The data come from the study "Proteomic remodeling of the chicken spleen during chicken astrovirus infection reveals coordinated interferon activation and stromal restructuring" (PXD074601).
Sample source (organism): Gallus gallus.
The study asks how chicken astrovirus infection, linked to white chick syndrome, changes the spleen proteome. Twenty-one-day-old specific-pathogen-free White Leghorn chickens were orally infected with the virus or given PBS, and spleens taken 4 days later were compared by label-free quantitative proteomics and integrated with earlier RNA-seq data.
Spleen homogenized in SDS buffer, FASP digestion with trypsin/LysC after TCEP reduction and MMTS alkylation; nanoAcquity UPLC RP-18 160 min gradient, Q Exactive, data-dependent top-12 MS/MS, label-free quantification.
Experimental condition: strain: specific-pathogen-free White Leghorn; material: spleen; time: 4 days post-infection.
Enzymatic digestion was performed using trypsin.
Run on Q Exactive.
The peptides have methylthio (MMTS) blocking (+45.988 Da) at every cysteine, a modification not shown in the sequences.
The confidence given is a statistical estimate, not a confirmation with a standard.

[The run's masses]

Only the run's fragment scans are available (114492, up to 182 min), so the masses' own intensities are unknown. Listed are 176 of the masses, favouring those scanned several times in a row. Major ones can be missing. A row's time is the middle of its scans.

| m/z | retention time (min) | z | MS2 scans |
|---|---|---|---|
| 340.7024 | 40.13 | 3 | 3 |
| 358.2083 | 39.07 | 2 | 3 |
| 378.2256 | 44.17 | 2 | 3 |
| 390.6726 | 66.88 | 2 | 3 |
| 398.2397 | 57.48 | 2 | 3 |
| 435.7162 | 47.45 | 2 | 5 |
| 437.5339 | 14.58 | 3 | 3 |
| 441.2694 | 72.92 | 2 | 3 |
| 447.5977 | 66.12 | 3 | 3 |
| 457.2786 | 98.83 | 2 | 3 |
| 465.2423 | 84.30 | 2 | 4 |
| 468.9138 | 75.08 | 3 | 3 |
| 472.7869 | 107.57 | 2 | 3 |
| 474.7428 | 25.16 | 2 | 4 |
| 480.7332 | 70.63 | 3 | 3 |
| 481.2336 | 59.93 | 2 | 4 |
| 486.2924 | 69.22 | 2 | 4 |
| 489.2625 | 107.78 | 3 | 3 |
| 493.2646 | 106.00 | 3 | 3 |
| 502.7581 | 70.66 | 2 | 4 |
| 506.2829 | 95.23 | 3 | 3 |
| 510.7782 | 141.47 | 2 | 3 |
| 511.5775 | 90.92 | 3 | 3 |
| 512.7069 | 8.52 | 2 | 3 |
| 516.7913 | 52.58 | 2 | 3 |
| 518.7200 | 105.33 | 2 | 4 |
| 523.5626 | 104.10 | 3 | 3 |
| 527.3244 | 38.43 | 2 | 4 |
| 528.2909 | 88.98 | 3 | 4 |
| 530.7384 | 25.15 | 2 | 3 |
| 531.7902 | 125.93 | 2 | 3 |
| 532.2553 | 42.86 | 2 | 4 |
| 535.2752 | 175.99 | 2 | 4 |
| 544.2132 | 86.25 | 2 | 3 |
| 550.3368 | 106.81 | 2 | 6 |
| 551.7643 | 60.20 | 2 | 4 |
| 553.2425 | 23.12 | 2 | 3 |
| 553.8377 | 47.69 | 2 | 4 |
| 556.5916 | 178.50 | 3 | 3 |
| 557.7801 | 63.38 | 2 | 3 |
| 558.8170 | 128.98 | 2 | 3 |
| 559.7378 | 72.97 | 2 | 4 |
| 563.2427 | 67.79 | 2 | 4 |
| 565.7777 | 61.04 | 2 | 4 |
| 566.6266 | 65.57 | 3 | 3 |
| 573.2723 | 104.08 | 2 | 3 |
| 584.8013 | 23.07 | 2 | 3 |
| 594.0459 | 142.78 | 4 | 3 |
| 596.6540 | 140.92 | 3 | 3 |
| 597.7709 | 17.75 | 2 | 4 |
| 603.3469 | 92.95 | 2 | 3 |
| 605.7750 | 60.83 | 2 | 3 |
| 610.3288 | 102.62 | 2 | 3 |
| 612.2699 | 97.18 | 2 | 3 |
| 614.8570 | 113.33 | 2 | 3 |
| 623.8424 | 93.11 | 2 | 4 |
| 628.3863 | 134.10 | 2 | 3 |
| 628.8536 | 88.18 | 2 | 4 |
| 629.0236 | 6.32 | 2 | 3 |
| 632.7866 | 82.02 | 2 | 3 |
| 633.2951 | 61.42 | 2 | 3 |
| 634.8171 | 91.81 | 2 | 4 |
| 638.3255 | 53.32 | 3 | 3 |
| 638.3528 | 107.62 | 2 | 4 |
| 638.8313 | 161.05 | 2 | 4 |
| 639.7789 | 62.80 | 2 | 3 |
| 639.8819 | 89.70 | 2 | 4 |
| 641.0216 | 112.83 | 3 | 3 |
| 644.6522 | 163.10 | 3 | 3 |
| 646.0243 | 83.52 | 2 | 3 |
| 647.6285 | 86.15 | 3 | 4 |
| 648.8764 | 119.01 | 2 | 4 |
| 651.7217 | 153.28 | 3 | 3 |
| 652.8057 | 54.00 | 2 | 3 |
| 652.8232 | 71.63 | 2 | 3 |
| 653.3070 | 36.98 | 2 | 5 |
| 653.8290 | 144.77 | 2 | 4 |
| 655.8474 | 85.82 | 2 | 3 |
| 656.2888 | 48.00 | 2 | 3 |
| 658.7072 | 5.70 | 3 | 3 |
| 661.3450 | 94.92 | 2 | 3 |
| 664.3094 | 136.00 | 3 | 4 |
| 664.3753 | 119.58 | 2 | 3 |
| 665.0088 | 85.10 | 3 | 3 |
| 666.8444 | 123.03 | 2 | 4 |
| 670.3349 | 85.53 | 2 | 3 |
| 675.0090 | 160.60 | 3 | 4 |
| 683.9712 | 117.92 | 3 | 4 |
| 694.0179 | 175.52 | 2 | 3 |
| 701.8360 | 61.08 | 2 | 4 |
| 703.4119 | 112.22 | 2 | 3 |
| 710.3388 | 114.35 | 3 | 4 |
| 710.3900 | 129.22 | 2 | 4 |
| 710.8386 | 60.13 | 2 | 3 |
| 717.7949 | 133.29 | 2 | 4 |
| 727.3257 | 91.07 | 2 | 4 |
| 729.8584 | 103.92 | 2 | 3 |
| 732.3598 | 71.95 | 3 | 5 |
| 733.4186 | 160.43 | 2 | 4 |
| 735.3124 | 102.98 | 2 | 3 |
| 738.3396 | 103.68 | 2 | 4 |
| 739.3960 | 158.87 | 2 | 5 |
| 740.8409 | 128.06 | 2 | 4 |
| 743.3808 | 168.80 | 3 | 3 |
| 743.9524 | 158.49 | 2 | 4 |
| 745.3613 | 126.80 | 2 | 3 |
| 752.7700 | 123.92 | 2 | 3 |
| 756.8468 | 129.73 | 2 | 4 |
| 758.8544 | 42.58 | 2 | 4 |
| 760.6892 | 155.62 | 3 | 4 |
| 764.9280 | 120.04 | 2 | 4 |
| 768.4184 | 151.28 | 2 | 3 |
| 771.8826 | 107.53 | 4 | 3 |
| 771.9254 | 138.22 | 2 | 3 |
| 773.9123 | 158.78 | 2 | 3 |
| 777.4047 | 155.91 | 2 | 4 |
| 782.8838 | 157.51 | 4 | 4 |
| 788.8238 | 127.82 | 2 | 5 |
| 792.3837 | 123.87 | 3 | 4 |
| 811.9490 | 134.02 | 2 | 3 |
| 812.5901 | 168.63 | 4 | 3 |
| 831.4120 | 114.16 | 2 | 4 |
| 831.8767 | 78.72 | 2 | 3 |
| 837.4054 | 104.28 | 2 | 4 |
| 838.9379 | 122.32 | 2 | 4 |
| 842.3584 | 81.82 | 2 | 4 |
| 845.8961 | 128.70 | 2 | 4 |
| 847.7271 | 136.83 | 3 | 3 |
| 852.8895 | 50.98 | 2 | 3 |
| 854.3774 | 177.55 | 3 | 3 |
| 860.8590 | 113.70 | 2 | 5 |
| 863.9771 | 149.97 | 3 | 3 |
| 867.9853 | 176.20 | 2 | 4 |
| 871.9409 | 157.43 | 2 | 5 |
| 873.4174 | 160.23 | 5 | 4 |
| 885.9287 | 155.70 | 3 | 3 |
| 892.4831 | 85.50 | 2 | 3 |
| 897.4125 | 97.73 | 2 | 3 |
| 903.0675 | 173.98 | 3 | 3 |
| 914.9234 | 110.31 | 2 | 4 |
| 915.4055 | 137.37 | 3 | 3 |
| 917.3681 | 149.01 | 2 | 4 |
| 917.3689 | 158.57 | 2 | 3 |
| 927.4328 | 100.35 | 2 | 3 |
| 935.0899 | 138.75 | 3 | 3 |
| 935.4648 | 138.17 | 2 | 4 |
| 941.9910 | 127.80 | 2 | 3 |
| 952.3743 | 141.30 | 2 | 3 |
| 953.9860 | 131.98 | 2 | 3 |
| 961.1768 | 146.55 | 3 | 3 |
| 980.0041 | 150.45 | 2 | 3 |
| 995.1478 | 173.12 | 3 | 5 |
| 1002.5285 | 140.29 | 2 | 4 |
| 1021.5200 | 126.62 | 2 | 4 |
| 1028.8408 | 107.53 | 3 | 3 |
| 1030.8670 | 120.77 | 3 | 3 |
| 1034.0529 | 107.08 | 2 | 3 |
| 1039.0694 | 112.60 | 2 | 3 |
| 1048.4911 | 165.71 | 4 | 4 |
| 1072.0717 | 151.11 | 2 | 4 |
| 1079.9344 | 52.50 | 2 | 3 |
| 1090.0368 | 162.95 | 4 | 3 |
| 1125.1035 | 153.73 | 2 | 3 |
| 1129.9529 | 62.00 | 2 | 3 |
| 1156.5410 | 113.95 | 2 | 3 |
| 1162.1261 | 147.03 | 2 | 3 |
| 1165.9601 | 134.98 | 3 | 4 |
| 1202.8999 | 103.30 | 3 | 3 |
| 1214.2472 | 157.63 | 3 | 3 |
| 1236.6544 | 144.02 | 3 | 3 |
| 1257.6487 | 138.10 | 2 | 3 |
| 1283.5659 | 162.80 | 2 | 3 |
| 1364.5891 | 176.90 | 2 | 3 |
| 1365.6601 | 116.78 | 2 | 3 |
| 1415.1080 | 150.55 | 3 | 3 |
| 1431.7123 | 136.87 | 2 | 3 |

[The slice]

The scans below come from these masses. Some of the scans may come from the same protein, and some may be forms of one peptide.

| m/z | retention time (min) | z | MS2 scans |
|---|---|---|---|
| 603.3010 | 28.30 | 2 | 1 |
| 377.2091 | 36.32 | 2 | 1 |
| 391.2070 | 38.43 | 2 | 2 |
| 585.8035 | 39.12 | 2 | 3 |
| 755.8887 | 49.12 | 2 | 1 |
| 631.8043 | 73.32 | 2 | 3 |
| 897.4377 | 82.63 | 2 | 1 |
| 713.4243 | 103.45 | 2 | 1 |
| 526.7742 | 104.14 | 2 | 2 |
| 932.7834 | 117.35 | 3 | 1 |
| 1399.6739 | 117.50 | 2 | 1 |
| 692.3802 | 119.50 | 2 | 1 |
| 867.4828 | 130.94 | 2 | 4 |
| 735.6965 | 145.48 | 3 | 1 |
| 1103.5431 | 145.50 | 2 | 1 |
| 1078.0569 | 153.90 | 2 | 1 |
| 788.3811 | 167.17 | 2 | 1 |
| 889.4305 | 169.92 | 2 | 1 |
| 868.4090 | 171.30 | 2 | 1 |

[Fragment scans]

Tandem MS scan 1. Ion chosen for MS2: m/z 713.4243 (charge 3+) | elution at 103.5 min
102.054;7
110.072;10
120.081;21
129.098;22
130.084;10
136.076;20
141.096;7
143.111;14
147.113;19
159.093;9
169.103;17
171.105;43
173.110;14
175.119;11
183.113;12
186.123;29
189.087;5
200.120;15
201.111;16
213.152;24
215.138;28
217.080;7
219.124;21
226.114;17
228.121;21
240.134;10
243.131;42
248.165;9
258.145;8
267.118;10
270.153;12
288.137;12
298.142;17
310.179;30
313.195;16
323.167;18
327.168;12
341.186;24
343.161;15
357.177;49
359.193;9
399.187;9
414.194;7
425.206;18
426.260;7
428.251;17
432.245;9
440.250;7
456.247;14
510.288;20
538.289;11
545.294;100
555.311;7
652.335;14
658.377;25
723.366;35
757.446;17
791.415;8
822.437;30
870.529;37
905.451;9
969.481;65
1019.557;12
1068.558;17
Matched peaks: nothing assigned
Suggested sequence: no peptide assigned
Several fragments fit a peptide of similar m/z: IENVVLVIPAETK, charge 2, m/z 712.92; its peaks: y1 147.113, b3 357.177, b4 456.247, y5 545.294, b5 555.311, y6 658.377, y7 757.446, y8 870.529

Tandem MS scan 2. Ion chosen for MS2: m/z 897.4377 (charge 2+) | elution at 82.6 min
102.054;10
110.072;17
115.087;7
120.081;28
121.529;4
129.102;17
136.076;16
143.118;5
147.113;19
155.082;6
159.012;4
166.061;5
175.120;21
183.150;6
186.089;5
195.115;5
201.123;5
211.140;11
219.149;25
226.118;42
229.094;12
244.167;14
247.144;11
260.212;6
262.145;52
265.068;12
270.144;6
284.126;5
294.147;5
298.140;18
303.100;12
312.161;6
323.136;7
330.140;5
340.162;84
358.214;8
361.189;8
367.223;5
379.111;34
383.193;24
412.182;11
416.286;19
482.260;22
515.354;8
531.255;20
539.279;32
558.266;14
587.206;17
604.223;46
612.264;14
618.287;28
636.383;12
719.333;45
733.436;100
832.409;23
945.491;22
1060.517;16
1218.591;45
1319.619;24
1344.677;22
Matched peaks:
y1 +R: 175.120
y5: 531.255
y6 +S: 618.287
y7 +T: 719.333
y8 +L: 832.409
y9 +L: 945.491
y10 +D: 1060.517
y12 +GT: 1218.591
y13 +T: 1319.619
b2 +VF: 247.144
b3 +N: 361.189
b5-H2O: 558.266
a2: 219.149
internal NNT: 330.140
F immonium: 120.081
Suggested sequence: VFNNTGTDLLTSGPDSR (secure)
Source protein: SCY1-like protein 2 (SCYL2, A0A8V0YDP7)

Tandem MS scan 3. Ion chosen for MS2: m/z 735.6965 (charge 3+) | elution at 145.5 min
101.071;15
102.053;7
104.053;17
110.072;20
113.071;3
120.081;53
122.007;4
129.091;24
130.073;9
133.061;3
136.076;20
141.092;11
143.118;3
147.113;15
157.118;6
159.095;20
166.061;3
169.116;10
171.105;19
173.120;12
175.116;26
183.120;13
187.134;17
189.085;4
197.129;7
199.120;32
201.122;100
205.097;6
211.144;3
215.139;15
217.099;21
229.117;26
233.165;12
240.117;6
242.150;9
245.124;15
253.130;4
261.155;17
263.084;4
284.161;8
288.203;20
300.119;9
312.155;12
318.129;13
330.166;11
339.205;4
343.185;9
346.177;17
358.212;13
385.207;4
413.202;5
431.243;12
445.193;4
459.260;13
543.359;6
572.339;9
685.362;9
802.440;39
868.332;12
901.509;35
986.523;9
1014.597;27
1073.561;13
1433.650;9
Matched peaks:
y1 +K: 147.113
y2 +N: 261.155
y6: 685.362
y6 2+: 343.185
y9 +SLT: 986.523
y10 +S: 1073.561
y13 +DNM: 1433.650
b2 +DL: 229.117
b3 +T: 330.166
b4 +D: 445.193
b3-H2O: 312.155
a2: 201.122
internal TDT-H2O: 300.119
internal TDT: 318.129
M immonium: 104.053
H immonium: 110.072
Suggested sequence: DLTDTLIDNMSSLTSHSINK (probable)
Source protein: SCY1-like protein 2 (SCYL2, A0A8V0YDP7)

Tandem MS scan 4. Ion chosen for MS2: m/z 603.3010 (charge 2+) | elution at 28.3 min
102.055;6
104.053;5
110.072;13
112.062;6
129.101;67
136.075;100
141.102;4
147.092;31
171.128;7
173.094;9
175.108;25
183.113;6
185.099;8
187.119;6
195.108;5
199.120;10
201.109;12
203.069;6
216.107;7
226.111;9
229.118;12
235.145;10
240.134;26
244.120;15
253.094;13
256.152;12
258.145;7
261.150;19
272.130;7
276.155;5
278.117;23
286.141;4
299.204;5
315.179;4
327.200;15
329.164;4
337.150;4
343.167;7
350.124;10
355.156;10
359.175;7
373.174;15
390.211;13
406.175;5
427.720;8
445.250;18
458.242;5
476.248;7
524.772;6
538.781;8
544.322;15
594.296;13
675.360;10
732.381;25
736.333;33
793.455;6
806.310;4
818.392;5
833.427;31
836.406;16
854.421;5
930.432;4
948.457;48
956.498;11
Matched peaks:
y4: 445.250
y5 +V: 544.322
y6 +M: 675.360
y7 +G: 732.381
y8 +T: 833.427
y9 +D: 948.457
y10 2+ +K: 538.781
b2 +EK: 258.145
b3 +D: 373.174
y9-H2O: 930.432
b2-H2O: 240.134
b3-H2O: 355.156
a1: 102.055
precursor-H2O 2+: 594.296
M immonium: 104.053
Suggested sequence: EKDTGMVGNVR (secure)
Source protein: Peflin (PEF1, A0A1D5P4Z5)

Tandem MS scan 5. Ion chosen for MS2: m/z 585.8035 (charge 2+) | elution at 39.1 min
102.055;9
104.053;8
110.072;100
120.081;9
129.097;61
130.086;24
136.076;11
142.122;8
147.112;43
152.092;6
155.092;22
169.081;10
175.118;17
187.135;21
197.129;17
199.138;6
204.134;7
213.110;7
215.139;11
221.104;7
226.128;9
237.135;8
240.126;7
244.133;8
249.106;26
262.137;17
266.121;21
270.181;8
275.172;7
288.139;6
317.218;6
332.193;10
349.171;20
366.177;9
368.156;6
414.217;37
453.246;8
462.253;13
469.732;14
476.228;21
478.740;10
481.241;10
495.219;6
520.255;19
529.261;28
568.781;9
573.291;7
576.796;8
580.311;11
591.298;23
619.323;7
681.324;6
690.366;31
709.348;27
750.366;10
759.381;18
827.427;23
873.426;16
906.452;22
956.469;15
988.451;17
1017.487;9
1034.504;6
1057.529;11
Matched peaks:
y1 +K: 147.112
y2 +D: 262.137
y3 +S: 349.171
y4 +L: 462.253
y5 +E: 591.298
y6 +V: 690.366
y7 +H: 827.427
y7 2+: 414.217
y8 +E: 956.469
y8 2+: 478.740
y9 +T: 1057.529
y9 2+: 529.261
b2 +LT: 215.139
b4 +EH: 481.241
b5 +V: 580.311
b6 +E: 709.348
y1-NH3: 130.086
y2-H2O: 244.133
y5-H2O: 573.291
y8-H2O 2+: 469.732
y9-H2O 2+: 520.255
b2-H2O: 197.129
a4: 453.246
precursor-H2O 2+: 576.796
internal HV: 237.135
internal EHV: 366.177
internal TEH: 368.156
internal EHVE: 495.219
E immonium: 102.055
H immonium: 110.072
Suggested sequence: LTEHVELSDK (secure)
Source protein: pancreatic elastase II (CELA2A, A0A3Q2U6P1)

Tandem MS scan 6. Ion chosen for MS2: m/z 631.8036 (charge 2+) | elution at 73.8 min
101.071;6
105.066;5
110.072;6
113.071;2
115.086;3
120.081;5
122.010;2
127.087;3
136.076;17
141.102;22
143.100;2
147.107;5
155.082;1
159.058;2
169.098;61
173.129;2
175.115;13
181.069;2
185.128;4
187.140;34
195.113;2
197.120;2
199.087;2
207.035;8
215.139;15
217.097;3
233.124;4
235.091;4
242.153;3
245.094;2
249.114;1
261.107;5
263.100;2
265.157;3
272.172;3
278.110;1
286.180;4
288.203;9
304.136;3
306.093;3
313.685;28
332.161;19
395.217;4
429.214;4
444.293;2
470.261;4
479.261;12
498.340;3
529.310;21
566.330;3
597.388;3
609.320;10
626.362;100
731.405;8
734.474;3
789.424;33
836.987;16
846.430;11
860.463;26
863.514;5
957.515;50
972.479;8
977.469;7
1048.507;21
Matched peaks:
y5: 529.310
y6 +P: 626.362
y6 2+: 313.685
y7 +Y: 789.424
y7 2+: 395.217
y8 +A: 860.463
y9 +P: 957.515
y9 2+: 479.261
b3 +CGV: 306.093
y9-H2O 2+: 470.261
a1: 122.010
internal PA-CO: 141.102
internal PA: 169.098
internal PP: 195.113
internal PAY: 332.161
internal PAYP: 429.214
Y immonium: 136.076
Suggested sequence: CGVPAYPPAVSR (probable)
Source protein: pancreatic elastase II (CELA2A, A0A3Q2U6P1)

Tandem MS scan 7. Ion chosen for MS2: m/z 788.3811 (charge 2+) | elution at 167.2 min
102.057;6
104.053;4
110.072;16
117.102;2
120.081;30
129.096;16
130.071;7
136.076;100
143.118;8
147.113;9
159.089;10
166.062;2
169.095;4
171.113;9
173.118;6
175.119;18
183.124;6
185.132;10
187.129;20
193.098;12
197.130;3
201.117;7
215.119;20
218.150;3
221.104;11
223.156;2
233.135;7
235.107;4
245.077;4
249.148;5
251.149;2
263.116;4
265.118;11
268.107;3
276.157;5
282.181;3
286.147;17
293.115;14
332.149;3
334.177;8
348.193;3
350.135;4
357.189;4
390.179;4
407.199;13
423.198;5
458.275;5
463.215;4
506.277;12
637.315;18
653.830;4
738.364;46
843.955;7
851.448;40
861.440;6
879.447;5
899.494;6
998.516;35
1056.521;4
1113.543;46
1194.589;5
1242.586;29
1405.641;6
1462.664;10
Matched peaks:
y1 +R: 175.119
y4 +VMT: 506.277
y5 +M: 637.315
y6 +T: 738.364
y7 +L: 851.448
y8 +F: 998.516
y9 +D: 1113.543
y10 +E: 1242.586
y11 +Y: 1405.641
y12 +G: 1462.664
b2 +LG: 171.113
b3 +Y: 334.177
b4 +E: 463.215
y3-NH3: 390.179
a2: 143.118
internal ED: 245.077
internal YE-CO: 265.118
internal YE: 293.115
internal GYE: 350.135
E immonium: 102.057
M immonium: 104.053
F immonium: 120.081
Y immonium: 136.076
Suggested sequence: LGYEDFLTMVMTR (secure)
Source protein: Peflin (PEF1, A0A1D5P4Z5)

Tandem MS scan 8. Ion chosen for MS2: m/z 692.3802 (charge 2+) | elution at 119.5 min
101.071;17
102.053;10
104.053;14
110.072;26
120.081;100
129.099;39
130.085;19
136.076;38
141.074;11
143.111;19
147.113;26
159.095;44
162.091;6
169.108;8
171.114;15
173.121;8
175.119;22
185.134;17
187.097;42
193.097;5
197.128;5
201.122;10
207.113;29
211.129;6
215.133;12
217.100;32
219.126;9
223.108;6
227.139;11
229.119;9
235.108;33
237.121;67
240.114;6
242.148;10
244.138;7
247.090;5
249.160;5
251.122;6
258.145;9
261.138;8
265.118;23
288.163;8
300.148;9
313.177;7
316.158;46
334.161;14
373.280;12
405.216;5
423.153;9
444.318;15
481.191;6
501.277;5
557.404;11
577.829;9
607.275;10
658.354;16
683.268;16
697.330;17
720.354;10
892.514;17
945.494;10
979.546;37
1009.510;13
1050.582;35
Matched peaks:
y1 +K: 147.113
y3 +LI: 373.280
y4 +A: 444.318
y5 +I: 557.404
y8 +GYD: 892.514
y9 +S: 979.546
y10 +A: 1050.582
b2 +FS: 235.108
b4 +VA: 405.216
y1-NH3: 130.085
b2-H2O: 217.100
a2: 207.113
internal SVA: 258.145
internal SGYD: 423.153
F immonium: 120.081
Y immonium: 136.076
Suggested sequence: FSVASGYDIALIK (secure)
Source protein: pancreatic elastase II (CELA2A, A0A3Q2U6P1)

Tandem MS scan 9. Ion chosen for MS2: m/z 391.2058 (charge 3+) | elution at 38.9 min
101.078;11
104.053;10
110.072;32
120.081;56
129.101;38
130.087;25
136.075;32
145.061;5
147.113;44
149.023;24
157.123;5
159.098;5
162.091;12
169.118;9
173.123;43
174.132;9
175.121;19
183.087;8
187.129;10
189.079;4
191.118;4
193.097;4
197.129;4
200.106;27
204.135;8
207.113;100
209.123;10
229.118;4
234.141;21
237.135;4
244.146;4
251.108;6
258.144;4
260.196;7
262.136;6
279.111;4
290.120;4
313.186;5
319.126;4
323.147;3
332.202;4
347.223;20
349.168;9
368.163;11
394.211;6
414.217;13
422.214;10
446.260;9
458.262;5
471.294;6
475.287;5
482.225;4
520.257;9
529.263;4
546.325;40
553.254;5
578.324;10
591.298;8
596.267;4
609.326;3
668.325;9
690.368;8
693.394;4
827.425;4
Matched peaks:
y1 +K: 147.113
y3 +SD: 349.168
y5 +EL: 591.298
y6 +V: 690.368
y7 +H: 827.425
y7 2+: 414.217
y9 2+ +TE: 529.263
y1-H2O: 129.101
y1-NH3: 130.087
y9-H2O 2+: 520.257
b2-H2O: 197.129
H immonium: 110.072
Suggested sequence: LTEHVELSDK selected as M+1 (secure)
Source protein: pancreatic elastase II (CELA2A, A0A3Q2U6P1)

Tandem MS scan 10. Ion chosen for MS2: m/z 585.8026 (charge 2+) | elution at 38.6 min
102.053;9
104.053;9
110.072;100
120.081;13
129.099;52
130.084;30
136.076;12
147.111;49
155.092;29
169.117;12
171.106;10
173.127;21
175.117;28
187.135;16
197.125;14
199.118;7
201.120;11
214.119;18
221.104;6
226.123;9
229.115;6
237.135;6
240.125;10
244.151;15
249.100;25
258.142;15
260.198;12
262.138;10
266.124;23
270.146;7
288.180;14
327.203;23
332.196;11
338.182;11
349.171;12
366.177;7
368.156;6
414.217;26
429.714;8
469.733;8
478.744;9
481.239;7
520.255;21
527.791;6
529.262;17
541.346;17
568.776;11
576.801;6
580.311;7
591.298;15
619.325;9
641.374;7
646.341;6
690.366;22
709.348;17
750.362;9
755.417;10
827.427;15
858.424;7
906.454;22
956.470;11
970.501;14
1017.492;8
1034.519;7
The same precursor as scan 5. Shared peaks include that scan's y3, y5, y6, y7, y7 2+, y8, y8 2+ and y9 2+.
Matched peaks:
y1 +K: 147.111
y2 +D: 262.138
y3 +S: 349.171
y5 +EL: 591.298
y6 +V: 690.366
y7 +H: 827.427
y7 2+: 414.217
y8 +E: 956.470
y8 2+: 478.744
y9 2+ +T: 529.262
b4: 481.239
b5 +V: 580.311
b6 +E: 709.348
y1-NH3: 130.084
y8-H2O 2+: 469.733
y9-H2O 2+: 520.255
b2-H2O: 197.125
precursor-H2O 2+: 576.801
internal HV: 237.135
internal EHV: 366.177
internal TEH: 368.156
H immonium: 110.072
Suggested sequence: LTEHVELSDK (secure)
Source protein: pancreatic elastase II (CELA2A, A0A3Q2U6P1)

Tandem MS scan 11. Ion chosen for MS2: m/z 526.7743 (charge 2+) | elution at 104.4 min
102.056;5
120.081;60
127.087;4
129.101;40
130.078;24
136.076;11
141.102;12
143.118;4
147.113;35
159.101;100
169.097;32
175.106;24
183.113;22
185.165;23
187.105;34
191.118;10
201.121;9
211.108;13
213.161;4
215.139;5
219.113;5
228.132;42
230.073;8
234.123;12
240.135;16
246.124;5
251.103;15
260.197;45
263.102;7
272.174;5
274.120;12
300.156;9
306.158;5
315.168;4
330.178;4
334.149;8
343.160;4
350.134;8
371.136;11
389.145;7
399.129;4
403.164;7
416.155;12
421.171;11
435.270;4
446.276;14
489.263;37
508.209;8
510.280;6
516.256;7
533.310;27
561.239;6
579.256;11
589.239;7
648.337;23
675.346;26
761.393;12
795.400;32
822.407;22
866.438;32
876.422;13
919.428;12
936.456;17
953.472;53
Matched peaks:
y1 +K: 147.113
y2 +I: 260.197
y3 +W: 446.276
y4 +S: 533.310
y5 +D: 648.337
y6 +F: 795.400
y7 +A: 866.438
y8 +S: 953.472
b2 +VS: 187.105
y1-H2O: 129.101
y8-NH3: 936.456
b2-H2O: 169.097
b3-H2O: 240.135
internal FDS: 350.134
internal DSW-H2O: 371.136
internal DSW: 389.145
internal SAFD: 421.171
F immonium: 120.081
Suggested sequence: VSAFDSWIK (secure)
Source protein: pancreatic elastase II (CELA2A, A0A3Q2U6P1)

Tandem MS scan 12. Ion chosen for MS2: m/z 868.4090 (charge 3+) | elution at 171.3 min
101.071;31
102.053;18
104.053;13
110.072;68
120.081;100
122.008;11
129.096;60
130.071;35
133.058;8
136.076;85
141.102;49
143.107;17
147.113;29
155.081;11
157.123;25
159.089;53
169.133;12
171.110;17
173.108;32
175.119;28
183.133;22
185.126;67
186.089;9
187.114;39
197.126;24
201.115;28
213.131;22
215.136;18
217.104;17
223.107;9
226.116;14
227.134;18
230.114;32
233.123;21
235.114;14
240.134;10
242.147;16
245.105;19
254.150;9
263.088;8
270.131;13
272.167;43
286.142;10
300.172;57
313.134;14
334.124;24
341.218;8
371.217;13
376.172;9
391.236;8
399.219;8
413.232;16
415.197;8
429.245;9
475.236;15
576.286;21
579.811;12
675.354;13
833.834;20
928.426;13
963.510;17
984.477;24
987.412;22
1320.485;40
Matched peaks:
y1 +R: 175.119
y4 +GWG: 475.236
y5 +T: 576.286
y6 +V: 675.354
y8 +CY: 987.412
b2 +LA: 185.126
b3 +C: 334.124
b9: 928.426
E immonium: 102.053
Y immonium: 136.076
W immonium: 159.089
Suggested sequence: LACLPPAESILSSNTACYVTGWGR selected as M+2 (probable)
Source protein: pancreatic elastase II (CELA2A, A0A3Q2U6P1)

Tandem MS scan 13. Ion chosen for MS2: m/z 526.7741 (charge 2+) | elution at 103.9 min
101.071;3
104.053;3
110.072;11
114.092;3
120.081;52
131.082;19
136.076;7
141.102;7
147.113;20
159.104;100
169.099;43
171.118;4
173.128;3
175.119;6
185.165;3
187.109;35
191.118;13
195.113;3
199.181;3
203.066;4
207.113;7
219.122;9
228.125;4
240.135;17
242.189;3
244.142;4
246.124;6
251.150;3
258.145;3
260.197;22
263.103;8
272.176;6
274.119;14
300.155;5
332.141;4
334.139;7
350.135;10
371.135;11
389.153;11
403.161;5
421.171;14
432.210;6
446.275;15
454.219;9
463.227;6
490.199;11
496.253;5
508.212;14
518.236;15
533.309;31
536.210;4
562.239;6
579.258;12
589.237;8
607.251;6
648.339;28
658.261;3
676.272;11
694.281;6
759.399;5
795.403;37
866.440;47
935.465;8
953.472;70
The same precursor as scan 11. Shared peaks include that scan's y1, y2, y3, y4, y5, y6, y7 and y8.
Matched peaks:
y1 +K: 147.113
y2 +I: 260.197
y3 +W: 446.275
y4 +S: 533.309
y5 +D: 648.339
y6 +F: 795.403
y7 +A: 866.440
y8 +S: 953.472
b2 +VS: 187.109
b3 +A: 258.145
y8-H2O: 935.465
b2-H2O: 169.099
b3-H2O: 240.135
internal DS: 203.066
internal SW-CO: 246.124
internal FD: 263.103
internal SW: 274.119
internal AFD: 334.139
internal FDS: 350.135
internal SAFD: 421.171
internal FDSW: 536.210
F immonium: 120.081
Suggested sequence: VSAFDSWIK (secure)
Source protein: pancreatic elastase II (CELA2A, A0A3Q2U6P1)

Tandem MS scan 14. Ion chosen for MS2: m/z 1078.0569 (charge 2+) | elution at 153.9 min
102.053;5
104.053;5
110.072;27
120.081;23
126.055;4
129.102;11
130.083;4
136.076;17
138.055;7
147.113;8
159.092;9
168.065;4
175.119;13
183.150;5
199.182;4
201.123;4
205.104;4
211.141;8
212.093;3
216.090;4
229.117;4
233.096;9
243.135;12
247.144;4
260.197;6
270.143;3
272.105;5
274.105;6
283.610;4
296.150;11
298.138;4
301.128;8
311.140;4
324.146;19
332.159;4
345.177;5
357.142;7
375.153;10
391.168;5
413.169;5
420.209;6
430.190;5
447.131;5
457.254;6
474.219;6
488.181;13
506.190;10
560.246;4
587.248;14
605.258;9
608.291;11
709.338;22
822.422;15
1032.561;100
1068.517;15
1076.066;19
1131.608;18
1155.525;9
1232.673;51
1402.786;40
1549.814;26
Matched peaks:
y1 +K: 147.113
y4 +TGD: 420.209
y6 +ST: 608.291
y7 +T: 709.338
y8 +I: 822.422
y10 +PL: 1032.561
y11 +V: 1131.608
y12 +T: 1232.673
y14 +GI: 1402.786
b2 +MT: 233.096
b4 +GT: 391.168
b5 +D: 506.190
b6 +V: 605.258
y1-H2O: 129.102
b3-H2O: 272.105
b5-H2O: 488.181
b6-H2O: 587.248
a2: 205.104
internal TV: 201.123
internal VF: 247.144
internal GTD: 274.105
internal TGTD: 375.153
M immonium: 104.053
F immonium: 120.081
Suggested sequence: MTGTDVFGITVPLITSTTGDK selected as M+1 (secure)
Source protein: Tyrosine--tRNA ligase (YARS2, A0A8V0YBV3)

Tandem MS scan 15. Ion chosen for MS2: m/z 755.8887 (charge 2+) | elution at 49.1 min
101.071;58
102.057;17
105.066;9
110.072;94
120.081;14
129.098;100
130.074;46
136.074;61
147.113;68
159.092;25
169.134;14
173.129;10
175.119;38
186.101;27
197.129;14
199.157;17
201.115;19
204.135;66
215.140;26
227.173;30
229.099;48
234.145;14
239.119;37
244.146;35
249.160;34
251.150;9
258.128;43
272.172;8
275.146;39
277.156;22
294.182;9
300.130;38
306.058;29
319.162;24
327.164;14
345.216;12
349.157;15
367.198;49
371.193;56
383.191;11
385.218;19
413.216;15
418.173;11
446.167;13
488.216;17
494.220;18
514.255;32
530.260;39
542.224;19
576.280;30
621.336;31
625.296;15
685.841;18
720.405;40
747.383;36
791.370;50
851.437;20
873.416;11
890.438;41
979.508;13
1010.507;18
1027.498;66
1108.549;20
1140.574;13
Matched peaks:
y1 +K: 147.113
y6: 791.370
y7 +V: 890.438
y8 +H: 1027.498
y8 2+: 514.255
y9 +L: 1140.574
b3 +LEQ: 371.193
b5 +LH: 621.336
b6 +V: 720.405
b7 +M: 851.437
b8 +Q: 979.508
b9 +E: 1108.549
y3-H2O: 385.218
y7-NH3: 873.416
a2: 215.140
precursor-NH3 2+: 747.383
internal VMQE: 488.216
Q immonium: 101.071
E immonium: 102.057
H immonium: 110.072
Suggested sequence: LEQLHVMQEQQK (secure)
Source protein: SCY1-like protein 2 (SCYL2, A0A8V0YDP7)

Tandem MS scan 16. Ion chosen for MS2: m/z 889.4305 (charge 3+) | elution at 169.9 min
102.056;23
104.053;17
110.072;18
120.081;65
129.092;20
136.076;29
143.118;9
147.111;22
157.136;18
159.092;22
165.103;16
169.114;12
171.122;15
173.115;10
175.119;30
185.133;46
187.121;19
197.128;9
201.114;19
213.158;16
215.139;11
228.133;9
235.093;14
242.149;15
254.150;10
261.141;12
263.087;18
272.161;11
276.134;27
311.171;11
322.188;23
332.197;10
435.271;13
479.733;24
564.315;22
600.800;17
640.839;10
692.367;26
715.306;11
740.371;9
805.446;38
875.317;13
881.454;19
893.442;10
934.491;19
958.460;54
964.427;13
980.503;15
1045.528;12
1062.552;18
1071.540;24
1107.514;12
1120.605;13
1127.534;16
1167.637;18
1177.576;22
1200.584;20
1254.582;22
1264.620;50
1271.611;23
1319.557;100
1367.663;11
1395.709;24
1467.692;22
Matched peaks:
y1 +R: 175.119
y2 +F: 322.188
y3 +L: 435.271
y4 +E: 564.315
y5 +Q: 692.367
y6 +L: 805.446
y7 +E: 934.491
y8 +Q: 1062.552
y9 +D: 1177.576
y10 +S: 1264.620
b9: 958.460
b9 2+: 479.733
b10 +L: 1071.540
b11 +E: 1200.584
b11 2+: 600.800
b12 +A: 1271.611
y8-NH3: 1045.528
b7-H2O: 740.371
b20-H2O 2+: 1107.514
a2: 157.136
internal LQ: 242.149
E immonium: 102.056
M immonium: 104.053
H immonium: 110.072
F immonium: 120.081
Y immonium: 136.076
Suggested sequence: ALYHSSVEALEAMSDQELQELFR (secure)
Source protein: Tyrosine--tRNA ligase (YARS2, A0A8V0YBV3)

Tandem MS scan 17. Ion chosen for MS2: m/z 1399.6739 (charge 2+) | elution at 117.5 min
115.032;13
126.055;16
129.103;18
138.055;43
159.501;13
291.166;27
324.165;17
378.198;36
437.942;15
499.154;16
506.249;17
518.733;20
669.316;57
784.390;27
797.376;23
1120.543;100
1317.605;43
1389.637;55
Matched peaks:
y3 +SGK: 291.166
y4 +S: 378.198
y5 +Q: 506.249
y6 +Y: 669.316
y7 +Q: 797.376
y19 2+: 1120.543
b8: 784.390
b12: 1317.605
y1-H2O: 129.103
Suggested sequence: VVGGEDARPYSWPWQASLQYQSSGK selected as M+2 (probable)
Source protein: pancreatic elastase II (CELA2A, A0A3Q2U6P1)

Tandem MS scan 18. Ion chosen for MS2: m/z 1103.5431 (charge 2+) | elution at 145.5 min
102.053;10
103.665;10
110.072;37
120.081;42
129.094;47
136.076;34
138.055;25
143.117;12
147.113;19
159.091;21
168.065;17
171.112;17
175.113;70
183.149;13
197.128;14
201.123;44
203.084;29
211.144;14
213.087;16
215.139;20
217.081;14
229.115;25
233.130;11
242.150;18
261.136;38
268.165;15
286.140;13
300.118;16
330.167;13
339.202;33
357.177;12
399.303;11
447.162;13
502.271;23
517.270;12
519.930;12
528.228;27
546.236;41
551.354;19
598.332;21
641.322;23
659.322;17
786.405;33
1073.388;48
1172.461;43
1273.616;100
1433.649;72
Matched peaks:
y1 +K: 147.113
y5: 598.332
y7 +TS: 786.405
y13: 1433.649
b2 +DL: 229.115
b3 +T: 330.167
b5 +DT: 546.236
b6 +L: 659.322
b5-H2O: 528.228
b6-H2O: 641.322
a2: 201.123
H immonium: 110.072
Suggested sequence: DLTDTLIDNMSSLTSHSINK selected as M+1 (probable)
Source protein: SCY1-like protein 2 (SCYL2, A0A8V0YDP7)

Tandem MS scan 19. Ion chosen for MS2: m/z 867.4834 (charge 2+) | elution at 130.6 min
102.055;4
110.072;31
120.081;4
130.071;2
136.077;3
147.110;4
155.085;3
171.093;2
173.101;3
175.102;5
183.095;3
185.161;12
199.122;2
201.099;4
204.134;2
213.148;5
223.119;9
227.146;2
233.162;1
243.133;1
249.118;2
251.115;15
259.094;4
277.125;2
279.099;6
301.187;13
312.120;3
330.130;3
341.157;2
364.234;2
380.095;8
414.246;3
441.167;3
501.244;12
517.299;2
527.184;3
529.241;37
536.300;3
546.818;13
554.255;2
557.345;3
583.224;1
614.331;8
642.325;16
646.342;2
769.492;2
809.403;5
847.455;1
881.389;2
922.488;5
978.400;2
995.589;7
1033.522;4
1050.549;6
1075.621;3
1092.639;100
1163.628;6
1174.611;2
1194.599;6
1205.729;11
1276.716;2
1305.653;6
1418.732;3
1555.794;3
Matched peaks:
y5: 557.345
y7 +IV: 769.492
y9 +PE: 995.589
y10 +P: 1092.639
y10 2+: 546.818
y11 +L: 1205.729
b2 +DY: 279.099
b4 +LH: 529.241
b5 +L: 642.325
y10-NH3: 1075.621
a4: 501.244
a5: 614.331
internal EI: 243.133
internal LHL: 364.234
E immonium: 102.055
H immonium: 110.072
Y immonium: 136.077
Suggested sequence: DYLHLPPEIVPATLR (probable)
Source protein: Ribosomal protein S10 (RPS10, E1C4N0)
Further peaks fit a co-eluting peptide: VISTTTNSIQHIVETEESLETLR, charge 3, m/z 867.45; its peaks: y7 847.455, y11 1305.653, y12 1418.732, y13 1555.794

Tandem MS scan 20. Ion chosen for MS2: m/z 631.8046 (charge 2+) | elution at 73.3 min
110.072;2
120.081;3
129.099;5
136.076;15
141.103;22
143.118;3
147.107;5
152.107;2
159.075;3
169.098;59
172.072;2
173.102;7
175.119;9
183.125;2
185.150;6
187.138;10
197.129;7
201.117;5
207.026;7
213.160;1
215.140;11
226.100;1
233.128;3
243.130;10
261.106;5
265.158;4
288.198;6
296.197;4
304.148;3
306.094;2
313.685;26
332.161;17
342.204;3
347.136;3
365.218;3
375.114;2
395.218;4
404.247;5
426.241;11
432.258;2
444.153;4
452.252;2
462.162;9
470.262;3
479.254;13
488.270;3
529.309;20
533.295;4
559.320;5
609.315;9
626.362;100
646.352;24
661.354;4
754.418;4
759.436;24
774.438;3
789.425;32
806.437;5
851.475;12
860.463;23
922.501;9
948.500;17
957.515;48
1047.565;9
The same precursor as scan 6. The peaks in common include scan 6's b3, y5, y6, y6 2+, y7, y7 2+, y8 and y9.
Matched peaks:
y1 +R: 175.119
y4 +AVS: 432.258
y5 +P: 529.309
y6 +P: 626.362
y6 2+: 313.685
y7 +Y: 789.425
y7 2+: 395.218
y8 +A: 860.463
y9 +P: 957.515
b2 +CG: 207.026
b3 +V: 306.094
internal PA-CO: 141.103
internal PA: 169.098
internal VP: 197.129
internal PAY: 332.161
internal PPAV: 365.218
internal PPAVS: 452.252
Y immonium: 136.076
Suggested sequence: CGVPAYPPAVSR (secure)
Source protein: pancreatic elastase II (CELA2A, A0A3Q2U6P1)

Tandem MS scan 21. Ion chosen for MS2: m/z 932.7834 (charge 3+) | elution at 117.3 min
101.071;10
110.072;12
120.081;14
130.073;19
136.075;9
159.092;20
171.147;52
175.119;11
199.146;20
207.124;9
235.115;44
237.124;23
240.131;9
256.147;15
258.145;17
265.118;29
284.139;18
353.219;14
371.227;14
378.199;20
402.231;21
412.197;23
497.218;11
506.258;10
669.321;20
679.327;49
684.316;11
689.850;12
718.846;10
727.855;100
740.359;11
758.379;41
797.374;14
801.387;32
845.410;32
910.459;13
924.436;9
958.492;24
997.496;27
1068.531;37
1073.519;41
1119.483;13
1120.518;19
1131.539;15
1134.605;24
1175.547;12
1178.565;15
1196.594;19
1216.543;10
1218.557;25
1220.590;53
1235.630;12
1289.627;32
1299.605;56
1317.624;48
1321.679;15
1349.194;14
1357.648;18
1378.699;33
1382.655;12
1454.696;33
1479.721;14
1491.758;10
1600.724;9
Matched peaks:
y4: 378.199
y5 +Q: 506.258
y6 +Y: 669.321
y7 +Q: 797.374
y8 +L: 910.459
y9 +S: 997.496
y10 +A: 1068.531
y11 +Q: 1196.594
y12 +W: 1382.655
y13 +P: 1479.721
y13 2+: 740.359
y23 2+: 1299.605
b2 +VV: 199.146
b11: 1131.539
b12 +W: 1317.624
y11-H2O: 1178.565
a2: 171.147
a12: 1289.627
internal PWQ: 412.197
Q immonium: 101.071
Y immonium: 136.075
W immonium: 159.092
Suggested sequence: VVGGEDARPYSWPWQASLQYQSSGK (secure)
Source protein: pancreatic elastase II (CELA2A, A0A3Q2U6P1)

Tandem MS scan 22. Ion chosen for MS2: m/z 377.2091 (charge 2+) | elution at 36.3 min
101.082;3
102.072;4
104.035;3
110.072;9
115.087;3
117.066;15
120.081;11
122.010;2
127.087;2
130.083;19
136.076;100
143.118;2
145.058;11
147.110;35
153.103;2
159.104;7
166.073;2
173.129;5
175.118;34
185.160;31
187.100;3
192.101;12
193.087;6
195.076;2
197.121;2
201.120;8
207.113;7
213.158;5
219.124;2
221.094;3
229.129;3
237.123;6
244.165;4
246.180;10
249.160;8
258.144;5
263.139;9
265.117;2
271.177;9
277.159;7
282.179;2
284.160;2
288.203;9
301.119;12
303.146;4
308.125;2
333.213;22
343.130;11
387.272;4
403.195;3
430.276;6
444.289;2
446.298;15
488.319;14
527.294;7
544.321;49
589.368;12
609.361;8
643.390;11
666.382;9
Matched peaks:
y2 +VK: 246.180
y3 +S: 333.213
y4 +I: 446.298
y5 +Y: 609.361
y6 +G: 666.382
b2 +SG: 145.058
b3 +Y: 308.125
b4-H2O: 403.195
a2: 117.066
Y immonium: 136.076
Suggested sequence: SGYISVK (secure)
Source protein: Peflin (PEF1, A0A1D5P4Z5)

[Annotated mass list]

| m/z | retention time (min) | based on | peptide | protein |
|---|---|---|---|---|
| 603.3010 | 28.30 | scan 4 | EKDTGMVGNVR | PEF1 |
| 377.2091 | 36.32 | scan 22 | SGYISVK | PEF1 |
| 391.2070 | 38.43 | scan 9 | LTEHVELSDK selected as M+1 | CELA2A |
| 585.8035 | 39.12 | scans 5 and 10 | LTEHVELSDK | CELA2A |
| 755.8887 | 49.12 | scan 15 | LEQLHVMQEQQK | SCYL2 |
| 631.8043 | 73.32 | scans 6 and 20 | CGVPAYPPAVSR | CELA2A |
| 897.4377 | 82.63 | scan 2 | VFNNTGTDLLTSGPDSR | SCYL2 |
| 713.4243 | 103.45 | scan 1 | no label | - |
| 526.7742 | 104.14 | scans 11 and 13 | VSAFDSWIK | CELA2A |
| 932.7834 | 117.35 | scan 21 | VVGGEDARPYSWPWQASLQYQSSGK | CELA2A |
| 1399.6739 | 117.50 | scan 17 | VVGGEDARPYSWPWQASLQYQSSGK selected as M+2 | CELA2A |
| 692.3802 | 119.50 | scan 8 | FSVASGYDIALIK | CELA2A |
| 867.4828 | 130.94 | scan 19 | DYLHLPPEIVPATLR | RPS10 |
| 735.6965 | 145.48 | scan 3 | DLTDTLIDNMSSLTSHSINK | SCYL2 |
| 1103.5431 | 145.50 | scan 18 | DLTDTLIDNMSSLTSHSINK selected as M+1 | SCYL2 |
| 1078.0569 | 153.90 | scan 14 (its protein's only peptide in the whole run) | MTGTDVFGITVPLITSTTGDK selected as M+1 | YARS2 (rests on one peptide) |
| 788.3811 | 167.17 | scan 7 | LGYEDFLTMVMTR | PEF1 |
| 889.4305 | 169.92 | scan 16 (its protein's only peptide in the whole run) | ALYHSSVEALEAMSDQELQELFR | YARS2 (rests on one peptide) |
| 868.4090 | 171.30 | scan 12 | LACLPPAESILSSNTACYVTGWGR selected as M+2 | CELA2A |

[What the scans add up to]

- Scans 2, 3, 15 and 18: 3 peptides of SCY1-like protein 2 (SCYL2, A0A8V0YDP7). These scans cover residues 627-638, 664-680 and 733-752 of its 946 residues.
- Scans 4, 7 and 22: 3 peptides of Peflin (PEF1, A0A1D5P4Z5). These scans cover residues 70-76 and 198-221 of its 223 residues.
- Scans 5, 6, 8, 9, 10, 11, 12, 13, 17, 20 and 21: 6 peptides of pancreatic elastase II (CELA2A, A0A3Q2U6P1). These scans cover residues 71-107, 168-190, 193-216 and 309-317 of its 323 residues.
- Scans 14 and 16: 2 peptides of Tyrosine--tRNA ligase (YARS2, A0A8V0YBV3). These scans cover residues 268-288 and 379-401 of its 484 residues.